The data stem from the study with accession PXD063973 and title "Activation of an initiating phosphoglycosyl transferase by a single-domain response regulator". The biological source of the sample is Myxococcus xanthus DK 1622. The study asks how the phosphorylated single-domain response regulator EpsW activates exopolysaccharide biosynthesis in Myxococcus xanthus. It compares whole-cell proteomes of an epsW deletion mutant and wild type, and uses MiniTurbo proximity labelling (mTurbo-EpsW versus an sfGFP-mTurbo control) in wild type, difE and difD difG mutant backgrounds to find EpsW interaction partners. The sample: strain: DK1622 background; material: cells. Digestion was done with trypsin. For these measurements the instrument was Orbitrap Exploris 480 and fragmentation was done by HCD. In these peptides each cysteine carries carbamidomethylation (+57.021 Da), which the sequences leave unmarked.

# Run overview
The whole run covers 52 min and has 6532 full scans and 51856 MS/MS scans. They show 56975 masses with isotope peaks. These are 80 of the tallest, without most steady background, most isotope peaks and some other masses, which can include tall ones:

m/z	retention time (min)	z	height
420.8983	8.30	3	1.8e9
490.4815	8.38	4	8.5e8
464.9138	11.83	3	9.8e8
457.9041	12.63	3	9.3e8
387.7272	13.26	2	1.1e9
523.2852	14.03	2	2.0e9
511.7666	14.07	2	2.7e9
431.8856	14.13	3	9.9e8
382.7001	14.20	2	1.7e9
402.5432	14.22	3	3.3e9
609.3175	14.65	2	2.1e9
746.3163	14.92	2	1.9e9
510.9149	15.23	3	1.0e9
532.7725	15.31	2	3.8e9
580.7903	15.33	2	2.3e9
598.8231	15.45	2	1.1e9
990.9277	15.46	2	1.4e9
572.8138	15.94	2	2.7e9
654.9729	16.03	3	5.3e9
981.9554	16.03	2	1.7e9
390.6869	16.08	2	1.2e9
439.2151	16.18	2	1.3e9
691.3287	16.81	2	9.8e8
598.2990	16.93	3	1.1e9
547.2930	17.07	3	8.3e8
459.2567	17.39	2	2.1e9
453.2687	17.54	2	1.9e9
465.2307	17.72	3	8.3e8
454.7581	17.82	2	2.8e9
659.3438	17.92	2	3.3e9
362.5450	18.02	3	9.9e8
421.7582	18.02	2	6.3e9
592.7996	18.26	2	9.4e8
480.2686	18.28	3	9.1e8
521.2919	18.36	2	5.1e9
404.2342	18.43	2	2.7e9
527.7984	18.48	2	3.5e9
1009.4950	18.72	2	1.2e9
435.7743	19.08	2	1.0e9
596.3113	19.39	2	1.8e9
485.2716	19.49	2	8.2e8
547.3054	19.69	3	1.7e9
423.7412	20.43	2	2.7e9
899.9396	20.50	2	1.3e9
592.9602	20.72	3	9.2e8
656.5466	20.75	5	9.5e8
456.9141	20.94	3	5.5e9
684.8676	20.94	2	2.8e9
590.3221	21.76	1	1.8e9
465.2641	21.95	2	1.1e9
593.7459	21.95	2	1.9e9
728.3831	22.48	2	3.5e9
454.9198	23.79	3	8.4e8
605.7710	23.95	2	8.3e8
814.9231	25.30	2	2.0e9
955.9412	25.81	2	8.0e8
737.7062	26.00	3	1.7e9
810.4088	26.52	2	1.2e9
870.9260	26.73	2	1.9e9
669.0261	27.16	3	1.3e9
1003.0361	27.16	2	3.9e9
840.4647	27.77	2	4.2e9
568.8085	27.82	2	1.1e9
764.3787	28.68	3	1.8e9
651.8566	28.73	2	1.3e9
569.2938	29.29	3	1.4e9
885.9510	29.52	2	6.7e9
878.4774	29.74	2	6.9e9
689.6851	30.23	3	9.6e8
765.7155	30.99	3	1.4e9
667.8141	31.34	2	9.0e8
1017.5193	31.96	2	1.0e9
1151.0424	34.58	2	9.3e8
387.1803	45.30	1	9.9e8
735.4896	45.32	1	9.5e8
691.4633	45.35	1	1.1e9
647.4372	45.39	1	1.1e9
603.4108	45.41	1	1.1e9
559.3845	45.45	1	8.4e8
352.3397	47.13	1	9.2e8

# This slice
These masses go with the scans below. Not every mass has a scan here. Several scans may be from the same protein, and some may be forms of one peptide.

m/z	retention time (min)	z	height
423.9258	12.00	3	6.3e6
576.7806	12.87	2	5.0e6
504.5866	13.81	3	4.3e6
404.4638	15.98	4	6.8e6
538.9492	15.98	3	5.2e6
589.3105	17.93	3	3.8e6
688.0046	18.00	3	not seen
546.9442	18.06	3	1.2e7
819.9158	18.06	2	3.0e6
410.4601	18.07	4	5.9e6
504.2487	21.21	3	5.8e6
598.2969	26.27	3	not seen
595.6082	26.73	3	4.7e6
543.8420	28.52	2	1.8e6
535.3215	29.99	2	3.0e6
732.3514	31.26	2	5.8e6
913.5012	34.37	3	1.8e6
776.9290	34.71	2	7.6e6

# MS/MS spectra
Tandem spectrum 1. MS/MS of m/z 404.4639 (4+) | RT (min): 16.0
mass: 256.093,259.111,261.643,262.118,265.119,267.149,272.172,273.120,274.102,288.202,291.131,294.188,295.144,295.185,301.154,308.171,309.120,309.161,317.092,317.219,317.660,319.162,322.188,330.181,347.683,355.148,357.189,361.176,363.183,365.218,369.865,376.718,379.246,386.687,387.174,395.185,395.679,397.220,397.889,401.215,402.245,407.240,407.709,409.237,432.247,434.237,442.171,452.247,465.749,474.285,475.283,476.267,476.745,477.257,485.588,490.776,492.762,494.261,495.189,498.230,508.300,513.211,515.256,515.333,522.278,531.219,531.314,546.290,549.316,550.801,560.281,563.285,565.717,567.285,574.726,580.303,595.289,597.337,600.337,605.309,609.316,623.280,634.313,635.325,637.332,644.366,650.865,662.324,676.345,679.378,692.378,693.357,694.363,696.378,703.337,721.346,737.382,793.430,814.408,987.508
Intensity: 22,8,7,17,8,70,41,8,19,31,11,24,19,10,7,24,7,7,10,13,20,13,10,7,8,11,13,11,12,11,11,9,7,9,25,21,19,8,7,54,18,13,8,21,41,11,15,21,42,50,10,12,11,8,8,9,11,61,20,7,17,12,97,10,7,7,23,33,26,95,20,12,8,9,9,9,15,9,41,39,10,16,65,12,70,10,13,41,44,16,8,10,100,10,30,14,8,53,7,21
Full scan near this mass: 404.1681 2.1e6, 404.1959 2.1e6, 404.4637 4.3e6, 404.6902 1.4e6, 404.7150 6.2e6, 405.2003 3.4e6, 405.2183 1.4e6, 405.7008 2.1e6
Match: AADGTVLGHVGEVHPR
Certainty: high
Source protein: Phenylalanine--tRNA ligase beta subunit (pheT, Q1D6D9)
Peak labels: DGT-H2O internal at 256.093; y2 at 272.172; DGT internal at 274.102; LGH internal at 308.171; y6++ at 347.683; y7++ at 397.220; VLGH internal at 407.240; y3 at 409.237; y12+++ at 434.237; y8++ at 465.749; y9++ at 494.261; y4 at 508.300; y10++ at 550.801; y11++ at 600.337; y5 at 637.332; y12++ at 650.865; y6-H2O at 676.345; y13++ at 679.378; y6 at 694.363; y7 at 793.430; y9 at 987.508

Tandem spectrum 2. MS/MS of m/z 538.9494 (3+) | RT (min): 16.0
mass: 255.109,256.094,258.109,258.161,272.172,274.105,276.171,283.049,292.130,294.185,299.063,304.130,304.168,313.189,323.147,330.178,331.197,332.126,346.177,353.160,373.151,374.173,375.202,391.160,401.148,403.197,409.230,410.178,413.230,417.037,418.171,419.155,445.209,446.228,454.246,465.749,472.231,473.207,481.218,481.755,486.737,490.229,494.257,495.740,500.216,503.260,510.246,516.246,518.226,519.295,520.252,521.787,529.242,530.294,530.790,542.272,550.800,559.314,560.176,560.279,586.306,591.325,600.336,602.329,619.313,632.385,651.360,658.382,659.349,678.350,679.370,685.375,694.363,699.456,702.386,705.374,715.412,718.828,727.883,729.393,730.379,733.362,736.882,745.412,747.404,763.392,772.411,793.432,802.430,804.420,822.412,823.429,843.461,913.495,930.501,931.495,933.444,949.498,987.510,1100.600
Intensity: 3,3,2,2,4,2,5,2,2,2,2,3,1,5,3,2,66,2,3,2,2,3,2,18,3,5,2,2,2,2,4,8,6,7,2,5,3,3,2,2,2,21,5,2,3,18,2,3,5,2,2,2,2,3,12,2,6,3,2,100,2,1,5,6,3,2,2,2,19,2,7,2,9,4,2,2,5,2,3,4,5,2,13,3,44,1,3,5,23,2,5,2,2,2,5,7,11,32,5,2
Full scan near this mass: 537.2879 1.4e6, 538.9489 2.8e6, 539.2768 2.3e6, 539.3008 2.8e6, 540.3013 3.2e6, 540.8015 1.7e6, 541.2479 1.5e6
Same neutral mass as scan 1, in a different charge state and at about the same time. Shared peaks include that scan's y6, y7, y8++, y9, y9++, y10++, y11++ and y13++.
Match: AADGTVLGHVGEVHPR
Certainty: fairly high
Source protein: Phenylalanine--tRNA ligase beta subunit (pheT, Q1D6D9)
Peak labels: b3 at 258.109; y2 at 272.172; y3 at 409.230; y8++ at 465.749; y9++ at 494.257; y10++ at 550.800; y11-H2O++ at 591.325; y11++ at 600.336; y13++ at 679.370; y6 at 694.363; y14-H2O++ at 727.883; y14++ at 736.882; y15-H2O++ at 763.392; y15++ at 772.411; y7 at 793.432; b9 at 822.412; y8 at 930.501; y9 at 987.510; y10 at 1100.600
Further peaks fit a co-eluting peptide: KFGSVLDPSK/2 at m/z 539.30, with b2 at 276.171; y3 at 331.197; b5 at 519.295; y6 at 658.382; y7 at 745.412; b7 at 747.404; y8 at 802.430; y9 at 949.498

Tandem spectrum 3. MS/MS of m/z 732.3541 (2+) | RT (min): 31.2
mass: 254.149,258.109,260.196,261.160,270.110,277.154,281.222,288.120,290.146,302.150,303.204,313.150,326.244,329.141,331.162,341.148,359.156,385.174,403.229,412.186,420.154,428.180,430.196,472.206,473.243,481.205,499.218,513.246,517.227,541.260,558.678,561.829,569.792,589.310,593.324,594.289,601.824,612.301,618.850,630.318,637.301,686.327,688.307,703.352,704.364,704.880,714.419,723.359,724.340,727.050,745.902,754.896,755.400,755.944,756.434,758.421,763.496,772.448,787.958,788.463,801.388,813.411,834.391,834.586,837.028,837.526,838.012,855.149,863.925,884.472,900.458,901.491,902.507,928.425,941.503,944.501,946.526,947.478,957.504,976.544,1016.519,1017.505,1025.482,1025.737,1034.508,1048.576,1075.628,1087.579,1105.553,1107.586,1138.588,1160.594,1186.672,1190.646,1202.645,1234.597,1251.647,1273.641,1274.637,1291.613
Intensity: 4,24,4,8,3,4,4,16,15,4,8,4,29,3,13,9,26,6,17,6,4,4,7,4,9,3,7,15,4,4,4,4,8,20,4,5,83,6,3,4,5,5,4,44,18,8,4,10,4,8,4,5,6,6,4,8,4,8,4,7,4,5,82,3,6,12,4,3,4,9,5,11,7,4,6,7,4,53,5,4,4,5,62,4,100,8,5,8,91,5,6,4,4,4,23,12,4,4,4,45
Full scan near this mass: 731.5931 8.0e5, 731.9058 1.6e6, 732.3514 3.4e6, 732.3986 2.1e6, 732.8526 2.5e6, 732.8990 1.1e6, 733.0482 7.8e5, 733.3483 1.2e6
Match: ATGEASLMNWIDR
Certainty: high
Source protein: Thiazole synthase (thiG, Q1D7A6)
Peak labels: GEA internal at 258.109; TGE-H2O internal at 270.110; TGE internal at 288.120; y2 at 290.146; a4 at 331.162; b4-H2O at 341.148; b4 at 359.156; y3 at 403.229; b5-H2O at 412.186; b5 at 430.196; b6-H2O at 499.218; b6 at 517.227; y4 at 589.310; b7-H2O at 612.301; b7 at 630.318; y11-H2O++ at 637.301; y5-NH3 at 686.327; y5 at 703.352; y6 at 834.391; y7 at 947.478; y8 at 1034.508; y9 at 1105.553; y10 at 1234.597; y11 at 1291.613

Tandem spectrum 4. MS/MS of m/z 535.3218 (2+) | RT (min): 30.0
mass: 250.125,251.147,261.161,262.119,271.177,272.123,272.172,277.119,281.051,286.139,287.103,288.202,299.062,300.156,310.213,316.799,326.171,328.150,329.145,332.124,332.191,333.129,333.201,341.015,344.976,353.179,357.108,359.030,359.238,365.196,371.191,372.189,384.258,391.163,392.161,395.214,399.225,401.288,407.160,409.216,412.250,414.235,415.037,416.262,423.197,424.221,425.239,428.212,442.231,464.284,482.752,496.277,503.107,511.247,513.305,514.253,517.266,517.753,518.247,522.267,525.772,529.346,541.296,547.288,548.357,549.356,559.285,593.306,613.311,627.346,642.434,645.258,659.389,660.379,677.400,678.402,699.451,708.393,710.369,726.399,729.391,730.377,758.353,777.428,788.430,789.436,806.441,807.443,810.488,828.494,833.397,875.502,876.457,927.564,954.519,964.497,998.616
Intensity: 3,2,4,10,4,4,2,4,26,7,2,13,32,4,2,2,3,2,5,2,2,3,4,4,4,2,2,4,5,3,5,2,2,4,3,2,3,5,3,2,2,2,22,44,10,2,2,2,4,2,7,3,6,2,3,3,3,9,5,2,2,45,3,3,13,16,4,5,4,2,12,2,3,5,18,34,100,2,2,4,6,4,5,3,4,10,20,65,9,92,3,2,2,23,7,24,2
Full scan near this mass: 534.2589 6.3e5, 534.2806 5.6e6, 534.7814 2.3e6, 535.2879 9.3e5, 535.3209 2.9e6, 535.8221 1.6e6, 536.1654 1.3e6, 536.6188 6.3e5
Match: AAVEGLLGALR
Certainty: high
Source protein: Phenylalanine--tRNA ligase beta subunit (pheT, Q1D6D9)
Peak labels: y2-NH3 at 271.177; VEG internal at 286.139; y2 at 288.202; AVE internal at 300.156; b4-H2O at 353.179; y3 at 359.238; b4 at 371.191; VEGL internal at 399.225; y4 at 416.262; b5 at 428.212; y9++ at 464.284; a6 at 513.305; y5 at 529.346; b6 at 541.296; y6 at 642.434; y7 at 699.451; y8-H2O at 810.488; y8 at 828.494; y9 at 927.564
Further peaks fit a co-eluting peptide: NFEEFILR/2 at m/z 534.28, with b2 at 262.119; b3 at 391.163; y3 at 401.288; y4 at 548.357; y5 at 677.400; y6 at 806.441

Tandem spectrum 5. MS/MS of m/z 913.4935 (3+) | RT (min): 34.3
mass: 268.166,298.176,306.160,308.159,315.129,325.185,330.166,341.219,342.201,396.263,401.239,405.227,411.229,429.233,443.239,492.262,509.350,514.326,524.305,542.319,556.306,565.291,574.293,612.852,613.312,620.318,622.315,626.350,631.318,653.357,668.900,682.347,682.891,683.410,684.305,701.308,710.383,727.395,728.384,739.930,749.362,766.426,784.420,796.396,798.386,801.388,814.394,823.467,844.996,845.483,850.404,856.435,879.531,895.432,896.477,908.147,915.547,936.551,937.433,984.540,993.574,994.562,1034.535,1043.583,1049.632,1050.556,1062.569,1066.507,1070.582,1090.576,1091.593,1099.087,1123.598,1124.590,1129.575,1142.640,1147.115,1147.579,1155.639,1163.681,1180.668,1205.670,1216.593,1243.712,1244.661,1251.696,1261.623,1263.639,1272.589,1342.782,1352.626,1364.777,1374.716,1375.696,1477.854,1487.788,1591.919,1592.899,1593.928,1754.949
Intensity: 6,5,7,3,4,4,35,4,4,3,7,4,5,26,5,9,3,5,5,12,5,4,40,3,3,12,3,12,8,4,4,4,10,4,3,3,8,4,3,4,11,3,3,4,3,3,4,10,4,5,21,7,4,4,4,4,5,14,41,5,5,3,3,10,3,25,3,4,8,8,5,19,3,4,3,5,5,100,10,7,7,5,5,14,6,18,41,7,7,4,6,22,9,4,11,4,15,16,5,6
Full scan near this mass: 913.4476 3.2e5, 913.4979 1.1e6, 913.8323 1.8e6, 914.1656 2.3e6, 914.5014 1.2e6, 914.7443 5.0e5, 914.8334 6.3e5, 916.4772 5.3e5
Match: SLEVLGGAEKPVALLNPLSTEQSVMR
Certainty: high
Source protein: Phenylalanine--tRNA ligase beta subunit (pheT, Q1D6D9)
Peak labels: PVA internal at 268.166; PLS internal at 298.176; y2 at 306.160; GGAE internal at 315.129; LNP internal at 325.185; b3 at 330.166; LLN internal at 341.219; LEV internal at 342.201; KPVA internal at 396.263; a4 at 401.239; y3 at 405.227; b4-H2O at 411.229; b4 at 429.233; y4 at 492.262; a5 at 514.326; b5-H2O at 524.305; b5 at 542.319; y10-H2O++ at 565.291; y10++ at 574.293; y5 at 620.318; y11-H2O++ at 622.315; b13++ at 626.350; y11++ at 631.318; b14++ at 682.891; b8 at 727.395; y6 at 749.362; b17++ at 844.996; y7 at 850.404; b9 at 856.435; y8 at 937.433; b10 at 984.540; y20++ at 1070.582; y21-NH3++ at 1090.576; y21++ at 1099.087; y10-H2O at 1129.575; y22-NH3++ at 1147.115; y10 at 1147.579; y22++ at 1155.639; b12 at 1180.668; b13 at 1251.696; y11 at 1261.623; b14 at 1364.777; y12 at 1374.716; b15 at 1477.854; y13 at 1487.788; b16 at 1591.919; y16 at 1754.949
Further peaks fit a co-eluting peptide: GALNEVTVEPPVLAYVR/2 at m/z 914.00, with b8 at 784.420; y9 at 1043.583; y11 at 1243.712; y12 at 1342.782

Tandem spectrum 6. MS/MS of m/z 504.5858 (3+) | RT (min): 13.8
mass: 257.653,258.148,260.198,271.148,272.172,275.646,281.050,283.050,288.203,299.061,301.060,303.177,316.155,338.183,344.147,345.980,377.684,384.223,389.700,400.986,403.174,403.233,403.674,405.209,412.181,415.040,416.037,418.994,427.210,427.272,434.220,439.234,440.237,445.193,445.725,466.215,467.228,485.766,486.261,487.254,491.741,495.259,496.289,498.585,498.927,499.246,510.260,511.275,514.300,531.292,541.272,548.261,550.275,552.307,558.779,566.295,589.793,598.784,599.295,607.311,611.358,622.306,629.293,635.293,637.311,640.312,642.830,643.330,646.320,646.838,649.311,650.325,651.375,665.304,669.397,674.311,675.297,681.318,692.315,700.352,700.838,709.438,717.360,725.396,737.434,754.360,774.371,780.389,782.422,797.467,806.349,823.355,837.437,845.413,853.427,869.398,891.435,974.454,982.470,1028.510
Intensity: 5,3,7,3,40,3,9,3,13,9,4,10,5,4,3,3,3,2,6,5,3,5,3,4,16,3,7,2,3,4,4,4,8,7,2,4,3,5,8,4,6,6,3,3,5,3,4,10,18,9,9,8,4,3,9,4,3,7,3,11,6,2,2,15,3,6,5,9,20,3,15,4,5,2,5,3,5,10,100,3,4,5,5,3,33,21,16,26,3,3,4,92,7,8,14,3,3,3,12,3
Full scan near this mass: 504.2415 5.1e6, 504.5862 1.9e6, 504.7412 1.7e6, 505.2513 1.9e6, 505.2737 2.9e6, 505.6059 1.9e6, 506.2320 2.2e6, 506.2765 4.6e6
Match: TLTDVEVNEAHQR
Certainty: high
Source protein: Phenylalanine--tRNA ligase beta subunit (pheT, Q1D6D9)
Peak labels: y2 at 303.177; y6++ at 377.684; y3 at 440.237; y8++ at 491.741; precursor-H2O+++ at 498.585; y4 at 511.275; y9++ at 541.272; y10++ at 598.784; y5-H2O at 622.306; y5 at 640.312; y11++ at 649.311; y6 at 754.360; y7 at 853.427; y8 at 982.470
Further peaks fit a co-eluting peptide: AKQVIEAGADQDLR/3 at m/z 505.27, with y2 at 288.203; y3 at 403.233; y4 at 531.292; b6 at 669.397; y7 at 774.371; y8 at 845.413; y9 at 974.454

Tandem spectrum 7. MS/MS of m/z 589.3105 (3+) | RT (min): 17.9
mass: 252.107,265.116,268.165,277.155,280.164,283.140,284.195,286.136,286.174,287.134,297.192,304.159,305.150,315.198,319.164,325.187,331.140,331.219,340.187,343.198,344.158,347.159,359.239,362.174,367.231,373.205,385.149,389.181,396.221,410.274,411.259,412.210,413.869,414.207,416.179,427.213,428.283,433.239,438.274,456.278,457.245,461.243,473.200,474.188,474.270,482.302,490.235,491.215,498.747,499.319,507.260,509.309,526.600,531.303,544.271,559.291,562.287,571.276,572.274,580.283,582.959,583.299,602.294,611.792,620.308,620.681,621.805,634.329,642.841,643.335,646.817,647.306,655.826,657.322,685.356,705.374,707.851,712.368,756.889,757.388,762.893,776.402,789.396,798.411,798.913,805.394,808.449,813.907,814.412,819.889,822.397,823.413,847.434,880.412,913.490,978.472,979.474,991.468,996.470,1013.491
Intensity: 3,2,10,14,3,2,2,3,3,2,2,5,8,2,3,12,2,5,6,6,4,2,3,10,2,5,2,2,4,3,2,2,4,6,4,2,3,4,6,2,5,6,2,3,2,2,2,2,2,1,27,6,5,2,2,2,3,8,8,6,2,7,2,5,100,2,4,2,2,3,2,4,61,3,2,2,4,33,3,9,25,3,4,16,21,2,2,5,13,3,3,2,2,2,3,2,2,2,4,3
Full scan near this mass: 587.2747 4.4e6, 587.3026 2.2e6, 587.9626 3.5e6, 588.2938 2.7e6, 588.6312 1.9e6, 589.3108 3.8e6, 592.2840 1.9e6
Match: GLATLAPEPANAEAERR
Certainty: high
Source protein: Phenylalanine--tRNA ligase beta subunit (pheT, Q1D6D9)
Peak labels: LAT-H2O internal at 268.165; PAN internal at 283.140; LAT internal at 286.174; b4-H2O at 325.187; y2 at 331.219; b4 at 343.198; y7-H2O++ at 414.207; a5 at 428.283; b5-H2O at 438.274; b5 at 456.278; y9-NH3++ at 498.747; y9++ at 507.260; b6-H2O at 509.309; y4 at 531.303; y11-NH3++ at 611.792; y11++ at 620.308; y12-H2O++ at 646.817; y12-NH3++ at 647.306; y12++ at 655.826; y13++ at 712.368; y14++ at 762.893; y15++ at 798.411; y15++ M+1 at 798.913

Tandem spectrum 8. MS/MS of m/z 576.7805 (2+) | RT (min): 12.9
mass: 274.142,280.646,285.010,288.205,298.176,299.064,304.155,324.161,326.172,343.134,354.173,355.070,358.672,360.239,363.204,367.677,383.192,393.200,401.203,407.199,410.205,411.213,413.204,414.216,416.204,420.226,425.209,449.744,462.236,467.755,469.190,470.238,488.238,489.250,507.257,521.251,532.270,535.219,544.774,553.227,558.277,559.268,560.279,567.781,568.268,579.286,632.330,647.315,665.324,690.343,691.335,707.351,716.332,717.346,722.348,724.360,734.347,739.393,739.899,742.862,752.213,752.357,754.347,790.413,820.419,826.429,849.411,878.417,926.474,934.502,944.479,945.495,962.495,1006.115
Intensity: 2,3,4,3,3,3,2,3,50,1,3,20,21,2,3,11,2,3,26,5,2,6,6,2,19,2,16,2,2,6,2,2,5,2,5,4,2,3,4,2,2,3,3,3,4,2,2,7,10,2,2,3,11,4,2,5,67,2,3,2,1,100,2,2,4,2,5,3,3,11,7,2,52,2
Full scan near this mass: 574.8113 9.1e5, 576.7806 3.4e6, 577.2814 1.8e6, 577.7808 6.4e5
Match: KAYGSASSPIDG
Certainty: high
Source protein: Thiazole synthase (thiG, Q1D7A6)
Peak labels: b6-H2O++ at 280.646; SPI internal at 298.176; b7-H2O++ at 324.161; PID internal at 326.172; b3 at 363.204; b8-H2O++ at 367.677; y4-H2O at 383.192; y4 at 401.203; SPID internal at 413.204; b9-H2O++ at 416.204; b4 at 420.226; b9++ at 425.209; y5 at 488.238; b5-H2O at 489.250; b5 at 507.257; b6-H2O at 560.279; precursor-H2O++ at 567.781; precursor-NH3++ at 568.268; b7-H2O at 647.315; b7 at 665.324; a8 at 724.360; b8-H2O at 734.347; b8 at 752.357; b9 at 849.411; a10 at 934.502; b10-H2O at 944.479; b10 at 962.495

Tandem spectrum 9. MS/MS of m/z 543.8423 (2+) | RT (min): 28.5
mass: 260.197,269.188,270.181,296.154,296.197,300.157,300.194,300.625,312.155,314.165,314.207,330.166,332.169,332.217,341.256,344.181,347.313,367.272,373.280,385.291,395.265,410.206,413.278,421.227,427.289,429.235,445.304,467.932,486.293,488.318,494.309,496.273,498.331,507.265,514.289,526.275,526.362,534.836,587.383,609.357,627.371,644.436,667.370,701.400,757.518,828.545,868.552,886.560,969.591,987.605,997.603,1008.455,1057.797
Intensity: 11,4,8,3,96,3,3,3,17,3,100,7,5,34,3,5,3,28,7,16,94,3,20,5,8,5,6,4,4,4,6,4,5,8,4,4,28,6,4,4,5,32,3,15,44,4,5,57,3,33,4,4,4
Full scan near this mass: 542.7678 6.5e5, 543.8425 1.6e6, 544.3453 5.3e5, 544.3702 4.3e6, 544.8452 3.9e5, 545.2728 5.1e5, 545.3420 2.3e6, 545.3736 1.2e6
Match: VTELTGLIIK
Certainty: high
Source protein: Type 3 secretion system ATPase (MXAN_2442, Q1D9L1)
Peak labels: y2 at 260.197; b3-H2O at 312.155; y6-NH3++ at 314.207; b3 at 330.166; TEL internal at 344.181; y3 at 373.280; y9++ at 494.309; y5-NH3 at 526.362; precursor-H2O++ at 534.836; y6 at 644.436; y7 at 757.518; y8-H2O at 868.552; y8 at 886.560; y9-H2O at 969.591; y9 at 987.605

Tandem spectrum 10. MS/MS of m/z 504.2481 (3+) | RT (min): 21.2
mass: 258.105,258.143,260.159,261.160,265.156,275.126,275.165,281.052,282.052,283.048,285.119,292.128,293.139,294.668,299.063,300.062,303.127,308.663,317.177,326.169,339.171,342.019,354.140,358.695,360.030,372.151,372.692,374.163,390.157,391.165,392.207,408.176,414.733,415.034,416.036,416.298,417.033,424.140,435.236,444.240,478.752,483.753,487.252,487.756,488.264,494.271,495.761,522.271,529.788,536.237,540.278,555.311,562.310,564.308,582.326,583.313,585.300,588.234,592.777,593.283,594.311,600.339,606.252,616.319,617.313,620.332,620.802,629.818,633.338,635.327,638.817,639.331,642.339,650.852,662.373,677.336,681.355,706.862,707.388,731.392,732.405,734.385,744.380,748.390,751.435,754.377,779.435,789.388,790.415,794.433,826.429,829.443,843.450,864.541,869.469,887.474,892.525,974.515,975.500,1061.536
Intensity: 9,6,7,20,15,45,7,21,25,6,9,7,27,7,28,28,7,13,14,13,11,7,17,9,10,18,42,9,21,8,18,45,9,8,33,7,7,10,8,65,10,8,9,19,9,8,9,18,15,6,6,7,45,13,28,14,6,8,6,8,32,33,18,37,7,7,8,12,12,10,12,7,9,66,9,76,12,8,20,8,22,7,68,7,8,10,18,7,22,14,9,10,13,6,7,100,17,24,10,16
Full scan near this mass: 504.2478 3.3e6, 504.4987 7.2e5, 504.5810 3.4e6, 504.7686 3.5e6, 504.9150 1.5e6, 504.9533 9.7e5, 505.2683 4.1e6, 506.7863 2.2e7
Match: AYGSASSPIDGLVHH
Certainty: high
Source protein: Thiazole synthase (thiG, Q1D7A6)
Peak labels: y2-H2O at 275.126; b3 at 292.128; y2 at 293.139; GSAS internal at 303.127; PID internal at 326.169; y6++ at 339.171; y3 at 392.207; y8-H2O++ at 435.236; y8++ at 444.240; y9-H2O++ at 478.752; y9++ at 487.756; y10-H2O++ at 522.271; y5 at 562.310; b7-H2O at 606.252; y13-H2O++ at 629.818; y13++ at 638.817; y6 at 677.336; y7 at 790.415; y8-H2O at 869.469; y8 at 887.474; y10 at 1061.536

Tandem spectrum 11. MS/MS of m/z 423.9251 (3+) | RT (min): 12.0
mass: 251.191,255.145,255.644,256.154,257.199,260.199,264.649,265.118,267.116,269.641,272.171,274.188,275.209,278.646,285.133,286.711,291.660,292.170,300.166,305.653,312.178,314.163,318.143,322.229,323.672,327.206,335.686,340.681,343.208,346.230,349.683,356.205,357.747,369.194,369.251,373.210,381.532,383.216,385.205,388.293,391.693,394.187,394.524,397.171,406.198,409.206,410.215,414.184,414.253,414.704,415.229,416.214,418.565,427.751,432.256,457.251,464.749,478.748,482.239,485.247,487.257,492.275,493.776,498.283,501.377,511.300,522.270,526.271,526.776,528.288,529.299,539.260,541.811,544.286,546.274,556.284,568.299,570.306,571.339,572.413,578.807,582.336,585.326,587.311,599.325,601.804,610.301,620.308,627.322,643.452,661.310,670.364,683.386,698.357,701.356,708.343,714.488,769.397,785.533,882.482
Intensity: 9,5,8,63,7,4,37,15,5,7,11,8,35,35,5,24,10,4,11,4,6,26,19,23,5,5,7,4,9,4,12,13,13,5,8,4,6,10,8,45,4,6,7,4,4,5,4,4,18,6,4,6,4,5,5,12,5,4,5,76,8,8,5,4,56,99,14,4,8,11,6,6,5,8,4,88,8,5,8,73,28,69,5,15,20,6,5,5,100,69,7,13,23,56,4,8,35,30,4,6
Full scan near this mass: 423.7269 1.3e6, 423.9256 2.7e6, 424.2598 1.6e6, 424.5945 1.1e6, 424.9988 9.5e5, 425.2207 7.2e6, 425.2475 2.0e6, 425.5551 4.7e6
Match: ARQEAAAALLKK
Certainty: high
Source protein: Iron compound ABC transporter, periplasmic iron compound-binding protein (MXAN_6000, Q1CZN8)
Peak labels: y4++ at 251.191; y2-H2O at 257.199; b5-H2O++ at 269.641; y2 at 275.209; b5++ at 278.646; y5++ at 286.711; b6-NH3++ at 305.653; b6++ at 314.163; y6++ at 322.229; b7-H2O++ at 340.681; b7++ at 349.683; b3 at 356.205; y7++ at 357.747; AALL internal at 369.251; b8++ at 385.205; y3 at 388.293; a4 at 457.251; b4 at 485.247; b10++ at 498.283; y4 at 501.377; a5 at 528.288; b5-NH3 at 539.260; b5 at 556.284; y5 at 572.413; a6 at 599.325; b6-NH3 at 610.301; b6 at 627.322; y6 at 643.452; a7 at 670.364; b7 at 698.357; y7 at 714.488; b8 at 769.397; y8 at 785.533; b9 at 882.482

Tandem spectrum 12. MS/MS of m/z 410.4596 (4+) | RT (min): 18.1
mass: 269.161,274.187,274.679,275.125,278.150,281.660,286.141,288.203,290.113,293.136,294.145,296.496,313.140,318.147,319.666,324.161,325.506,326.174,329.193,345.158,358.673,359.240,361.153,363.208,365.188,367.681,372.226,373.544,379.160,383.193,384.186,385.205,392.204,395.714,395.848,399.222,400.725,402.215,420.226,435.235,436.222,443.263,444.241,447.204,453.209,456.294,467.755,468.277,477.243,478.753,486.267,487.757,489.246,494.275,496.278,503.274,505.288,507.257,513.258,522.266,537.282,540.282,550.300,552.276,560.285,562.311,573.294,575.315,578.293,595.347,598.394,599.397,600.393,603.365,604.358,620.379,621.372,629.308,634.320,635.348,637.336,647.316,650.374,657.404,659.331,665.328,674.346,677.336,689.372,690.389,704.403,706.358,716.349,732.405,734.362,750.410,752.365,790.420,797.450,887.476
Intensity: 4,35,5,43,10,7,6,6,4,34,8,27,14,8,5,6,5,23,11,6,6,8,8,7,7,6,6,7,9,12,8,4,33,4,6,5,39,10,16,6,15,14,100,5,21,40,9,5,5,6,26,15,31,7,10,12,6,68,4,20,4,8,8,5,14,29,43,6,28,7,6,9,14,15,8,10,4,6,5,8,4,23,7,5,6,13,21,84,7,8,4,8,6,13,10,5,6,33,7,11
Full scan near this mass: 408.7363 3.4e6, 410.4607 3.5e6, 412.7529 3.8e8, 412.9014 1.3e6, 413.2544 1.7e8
Relative to scan 10, this peptide measures about 128.09 Da heavier. Recurring here: that scan's y2, y3, y5, y6, y7, y8, y8++ and y9++. Moved by the same mass: scan 10's b3 to 420.226 (b4 here).
Match: KAYGSASSPIDGLVHH
Certainty: high
Source protein: Thiazole synthase (thiG, Q1D7A6)
Peak labels: y2-H2O at 275.125; y5++ at 281.660; IDG internal at 286.141; y2 at 293.136; y8+++ at 296.496; b7-H2O++ at 324.161; y9+++ at 325.506; PID internal at 326.174; b3 at 363.208; b8-H2O++ at 367.681; AYGS internal at 379.160; PIDG internal at 383.193; y3 at 392.204; y7++ at 395.714; IDGL internal at 399.222; b4-H2O at 402.215; b4 at 420.226; y8-H2O++ at 435.235; y8++ at 444.241; y9-H2O++ at 478.753; y9++ at 487.757; b5-H2O at 489.246; PIDGL internal at 496.278; y4 at 505.288; b5 at 507.257; y10-H2O++ at 522.266; a6 at 550.300; b6-H2O at 560.285; y5 at 562.311; b6 at 578.293; PIDGLV internal at 595.347; b7-H2O at 647.316; y6-H2O at 659.331; b7 at 665.328; y6 at 677.336; b8 at 752.365; y7 at 790.420; y8 at 887.476

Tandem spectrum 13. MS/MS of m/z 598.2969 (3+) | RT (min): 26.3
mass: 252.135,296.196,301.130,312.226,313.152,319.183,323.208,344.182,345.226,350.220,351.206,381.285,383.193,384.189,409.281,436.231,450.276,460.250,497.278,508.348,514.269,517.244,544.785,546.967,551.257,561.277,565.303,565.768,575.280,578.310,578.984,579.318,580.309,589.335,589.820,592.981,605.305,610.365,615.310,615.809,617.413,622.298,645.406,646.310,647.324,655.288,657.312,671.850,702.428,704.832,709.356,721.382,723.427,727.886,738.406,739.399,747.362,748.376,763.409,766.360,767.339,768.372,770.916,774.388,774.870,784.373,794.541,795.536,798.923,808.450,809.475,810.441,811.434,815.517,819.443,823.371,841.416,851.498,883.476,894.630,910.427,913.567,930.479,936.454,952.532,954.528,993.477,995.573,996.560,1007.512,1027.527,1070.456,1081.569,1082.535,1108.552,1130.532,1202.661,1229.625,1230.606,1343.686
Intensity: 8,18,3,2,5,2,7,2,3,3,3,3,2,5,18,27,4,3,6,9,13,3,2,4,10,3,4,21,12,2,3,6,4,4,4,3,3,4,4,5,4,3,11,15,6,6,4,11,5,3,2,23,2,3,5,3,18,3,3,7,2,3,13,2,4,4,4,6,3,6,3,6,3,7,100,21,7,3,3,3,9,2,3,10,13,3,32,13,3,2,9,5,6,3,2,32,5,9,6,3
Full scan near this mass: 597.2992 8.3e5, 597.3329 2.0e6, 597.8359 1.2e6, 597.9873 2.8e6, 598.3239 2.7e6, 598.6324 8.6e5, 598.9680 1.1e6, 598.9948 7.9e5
Match: LLPNTALCYTADDAVR
Certainty: fairly high
Source protein: Thiazole synthase (thiG, Q1D7A6)
Peak labels: y3 at 345.226; y4 at 460.250; y5 at 575.280; b6 at 610.365; y6 at 646.310; b7 at 723.427; y7 at 747.362; y14-H2O++ at 774.870; b8 at 883.476; y8 at 910.427; y9 at 1070.456

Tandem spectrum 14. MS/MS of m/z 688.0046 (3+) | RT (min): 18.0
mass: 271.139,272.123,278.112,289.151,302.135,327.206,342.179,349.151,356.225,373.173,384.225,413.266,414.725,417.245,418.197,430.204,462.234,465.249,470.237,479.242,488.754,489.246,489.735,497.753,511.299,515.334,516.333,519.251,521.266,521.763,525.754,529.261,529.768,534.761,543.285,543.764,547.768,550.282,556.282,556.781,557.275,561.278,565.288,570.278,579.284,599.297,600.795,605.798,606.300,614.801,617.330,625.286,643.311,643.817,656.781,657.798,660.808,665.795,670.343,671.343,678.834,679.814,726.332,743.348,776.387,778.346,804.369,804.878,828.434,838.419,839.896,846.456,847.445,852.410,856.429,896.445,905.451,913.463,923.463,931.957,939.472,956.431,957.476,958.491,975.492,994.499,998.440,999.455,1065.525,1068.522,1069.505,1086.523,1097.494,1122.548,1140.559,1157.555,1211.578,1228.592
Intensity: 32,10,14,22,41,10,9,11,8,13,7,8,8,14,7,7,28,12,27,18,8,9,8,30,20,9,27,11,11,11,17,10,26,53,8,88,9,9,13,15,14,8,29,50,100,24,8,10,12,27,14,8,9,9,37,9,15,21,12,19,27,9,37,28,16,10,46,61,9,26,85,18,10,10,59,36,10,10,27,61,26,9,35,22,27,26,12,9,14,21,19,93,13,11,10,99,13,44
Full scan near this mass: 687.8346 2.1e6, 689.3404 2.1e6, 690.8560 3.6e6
Match: AQAIAGVMGGGDSEVTEGTRR
Certainty: fairly high
Source protein: Phenylalanine--tRNA ligase beta subunit (pheT, Q1D6D9)
Peak labels: b3 at 271.139; b4 at 384.225; y8-H2O++ at 465.249; y13++ at 660.808; y14++ at 726.332; y16++ at 804.369; b10-H2O at 838.419; y17++ at 839.896; b10 at 856.429; y18++ at 896.445; b11 at 913.463; y19++ at 931.957; b13-H2O at 1097.494

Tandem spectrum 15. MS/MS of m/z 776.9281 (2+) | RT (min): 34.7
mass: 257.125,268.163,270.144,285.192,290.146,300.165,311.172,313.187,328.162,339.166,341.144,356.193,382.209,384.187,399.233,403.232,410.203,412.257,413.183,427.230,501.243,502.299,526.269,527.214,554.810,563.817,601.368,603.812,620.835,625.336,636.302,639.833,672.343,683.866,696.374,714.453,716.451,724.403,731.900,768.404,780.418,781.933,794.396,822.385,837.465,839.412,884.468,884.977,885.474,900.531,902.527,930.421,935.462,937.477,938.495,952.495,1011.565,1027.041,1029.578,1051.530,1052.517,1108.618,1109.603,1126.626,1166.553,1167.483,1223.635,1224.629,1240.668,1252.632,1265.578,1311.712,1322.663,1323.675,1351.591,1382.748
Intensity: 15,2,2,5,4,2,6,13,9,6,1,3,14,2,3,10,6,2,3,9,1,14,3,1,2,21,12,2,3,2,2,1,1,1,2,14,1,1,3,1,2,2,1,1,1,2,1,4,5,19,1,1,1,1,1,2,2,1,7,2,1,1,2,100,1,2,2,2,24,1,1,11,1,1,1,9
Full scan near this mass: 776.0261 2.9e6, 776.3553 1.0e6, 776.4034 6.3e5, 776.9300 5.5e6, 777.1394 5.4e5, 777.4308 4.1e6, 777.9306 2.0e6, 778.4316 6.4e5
Match: AVAANPEWLVVLDR
Certainty: high
Source protein: Iron compound ABC transporter, periplasmic iron compound-binding protein (MXAN_6000, Q1CZN8)
Peak labels: AAN internal at 257.125; a4 at 285.192; y2 at 290.146; b4 at 313.187; NPE internal at 341.144; VAAN internal at 356.193; a5 at 399.233; y3 at 403.232; b5-NH3 at 410.203; PEW internal at 413.183; b5 at 427.230; y4 at 502.299; PEWL internal at 526.269; y9-H2O++ at 554.810; y9++ at 563.817; y5 at 601.368; y10++ at 620.835; PEWLV internal at 625.336; b7-NH3 at 636.302; y6 at 714.453; PEWLVV internal at 724.403; b8-NH3 at 822.385; b8 at 839.412; y7 at 900.531; b9-NH3 at 935.462; b9 at 952.495; y8-H2O at 1011.565; y8 at 1029.578; y9-H2O at 1108.618; y9-NH3 at 1109.603; y9 at 1126.626; y10-NH3 at 1223.635; y10-NH3 M+1 at 1224.629; y10 at 1240.668; y11 at 1311.712; y12 at 1382.748

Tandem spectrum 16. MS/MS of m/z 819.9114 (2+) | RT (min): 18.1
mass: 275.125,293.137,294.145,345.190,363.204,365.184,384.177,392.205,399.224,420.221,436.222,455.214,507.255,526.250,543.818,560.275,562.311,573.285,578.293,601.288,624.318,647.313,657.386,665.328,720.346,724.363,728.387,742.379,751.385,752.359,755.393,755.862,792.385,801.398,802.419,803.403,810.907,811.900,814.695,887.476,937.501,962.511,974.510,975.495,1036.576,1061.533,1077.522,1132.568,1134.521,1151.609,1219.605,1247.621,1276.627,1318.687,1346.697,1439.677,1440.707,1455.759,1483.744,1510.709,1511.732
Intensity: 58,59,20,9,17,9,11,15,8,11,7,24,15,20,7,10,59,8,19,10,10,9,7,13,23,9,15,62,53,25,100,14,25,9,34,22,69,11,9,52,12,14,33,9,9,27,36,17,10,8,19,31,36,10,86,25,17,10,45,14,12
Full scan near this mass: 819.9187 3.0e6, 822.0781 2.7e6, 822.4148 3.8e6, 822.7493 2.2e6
The same neutral mass as scan 12, in a different charge state and at about the same time. Shared peaks include scan 12's b5, b6, b7, b8, y2, y3, y5 and y8.
Match: KAYGSASSPIDGLVHH
Certainty: high
Source protein: Thiazole synthase (thiG, Q1D7A6)
Peak labels: y2-H2O at 275.125; y2 at 293.137; b3-H2O at 345.190; b3 at 363.204; y3 at 392.205; IDGL internal at 399.224; b4 at 420.221; b5 at 507.255; b6-H2O at 560.275; y5 at 562.311; b6 at 578.293; b13++ at 624.318; b7-H2O at 647.313; b7 at 665.328; y14++ at 720.346; a8 at 724.363; b15++ at 742.379; b8 at 752.359; y15++ at 755.862; precursor-H2O++ at 810.907; y8 at 887.476; b10 at 962.511; y9 at 974.510; y10 at 1061.533; b11 at 1077.522; y11 at 1132.568; b12 at 1134.521; y12 at 1219.605; b13 at 1247.621; y13 at 1276.627; b14 at 1346.697; y14 at 1439.677; a15 at 1455.759; b15 at 1483.744; y15 at 1510.709

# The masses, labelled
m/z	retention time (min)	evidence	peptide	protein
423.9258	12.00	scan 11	ARQEAAAALLKK	Iron compound ABC transporter, periplasmic iron compound-binding protein (Q1CZN8)
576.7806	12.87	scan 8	KAYGSASSPIDG	thiG
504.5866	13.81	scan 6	TLTDVEVNEAHQR	pheT
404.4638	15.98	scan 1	AADGTVLGHVGEVHPR	pheT
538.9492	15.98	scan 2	AADGTVLGHVGEVHPR	pheT
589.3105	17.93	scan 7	GLATLAPEPANAEAERR	pheT
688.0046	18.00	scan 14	AQAIAGVMGGGDSEVTEGTRR	pheT
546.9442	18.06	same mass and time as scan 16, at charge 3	KAYGSASSPIDGLVHH	thiG
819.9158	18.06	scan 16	KAYGSASSPIDGLVHH	thiG
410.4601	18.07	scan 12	KAYGSASSPIDGLVHH	thiG
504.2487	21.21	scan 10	AYGSASSPIDGLVHH	thiG
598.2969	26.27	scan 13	LLPNTALCYTADDAVR	thiG
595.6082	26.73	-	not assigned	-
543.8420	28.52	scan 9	VTELTGLIIK	Type 3 secretion system ATPase (Q1D9L1)
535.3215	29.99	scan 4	AAVEGLLGALR	pheT
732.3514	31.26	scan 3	ATGEASLMNWIDR	thiG
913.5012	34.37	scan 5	SLEVLGGAEKPVALLNPLSTEQSVMR	pheT
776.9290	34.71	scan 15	AVAANPEWLVVLDR	Iron compound ABC transporter, periplasmic iron compound-binding protein (Q1CZN8)

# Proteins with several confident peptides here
- Scans 1, 2, 4, 5, 6, 7 and 14: 6 peptides of Phenylalanine--tRNA ligase beta subunit (pheT, Q1D6D9). These scans cover residues 323-343, 494-510, 533-558, 637-647, 671-686 and 788-800 of its 815 residues.
- Scans 3, 8, 10, 12, 13 and 16: 5 peptides of Thiazole synthase (thiG, Q1D7A6). These scans cover residues 55-67, 72-87 and 246-261 of its 261 residues.
- Scans 11 and 15: 2 peptides of Iron compound ABC transporter, periplasmic iron compound-binding protein (MXAN_6000, Q1CZN8). These scans cover residues 230-255 of its 318 residues.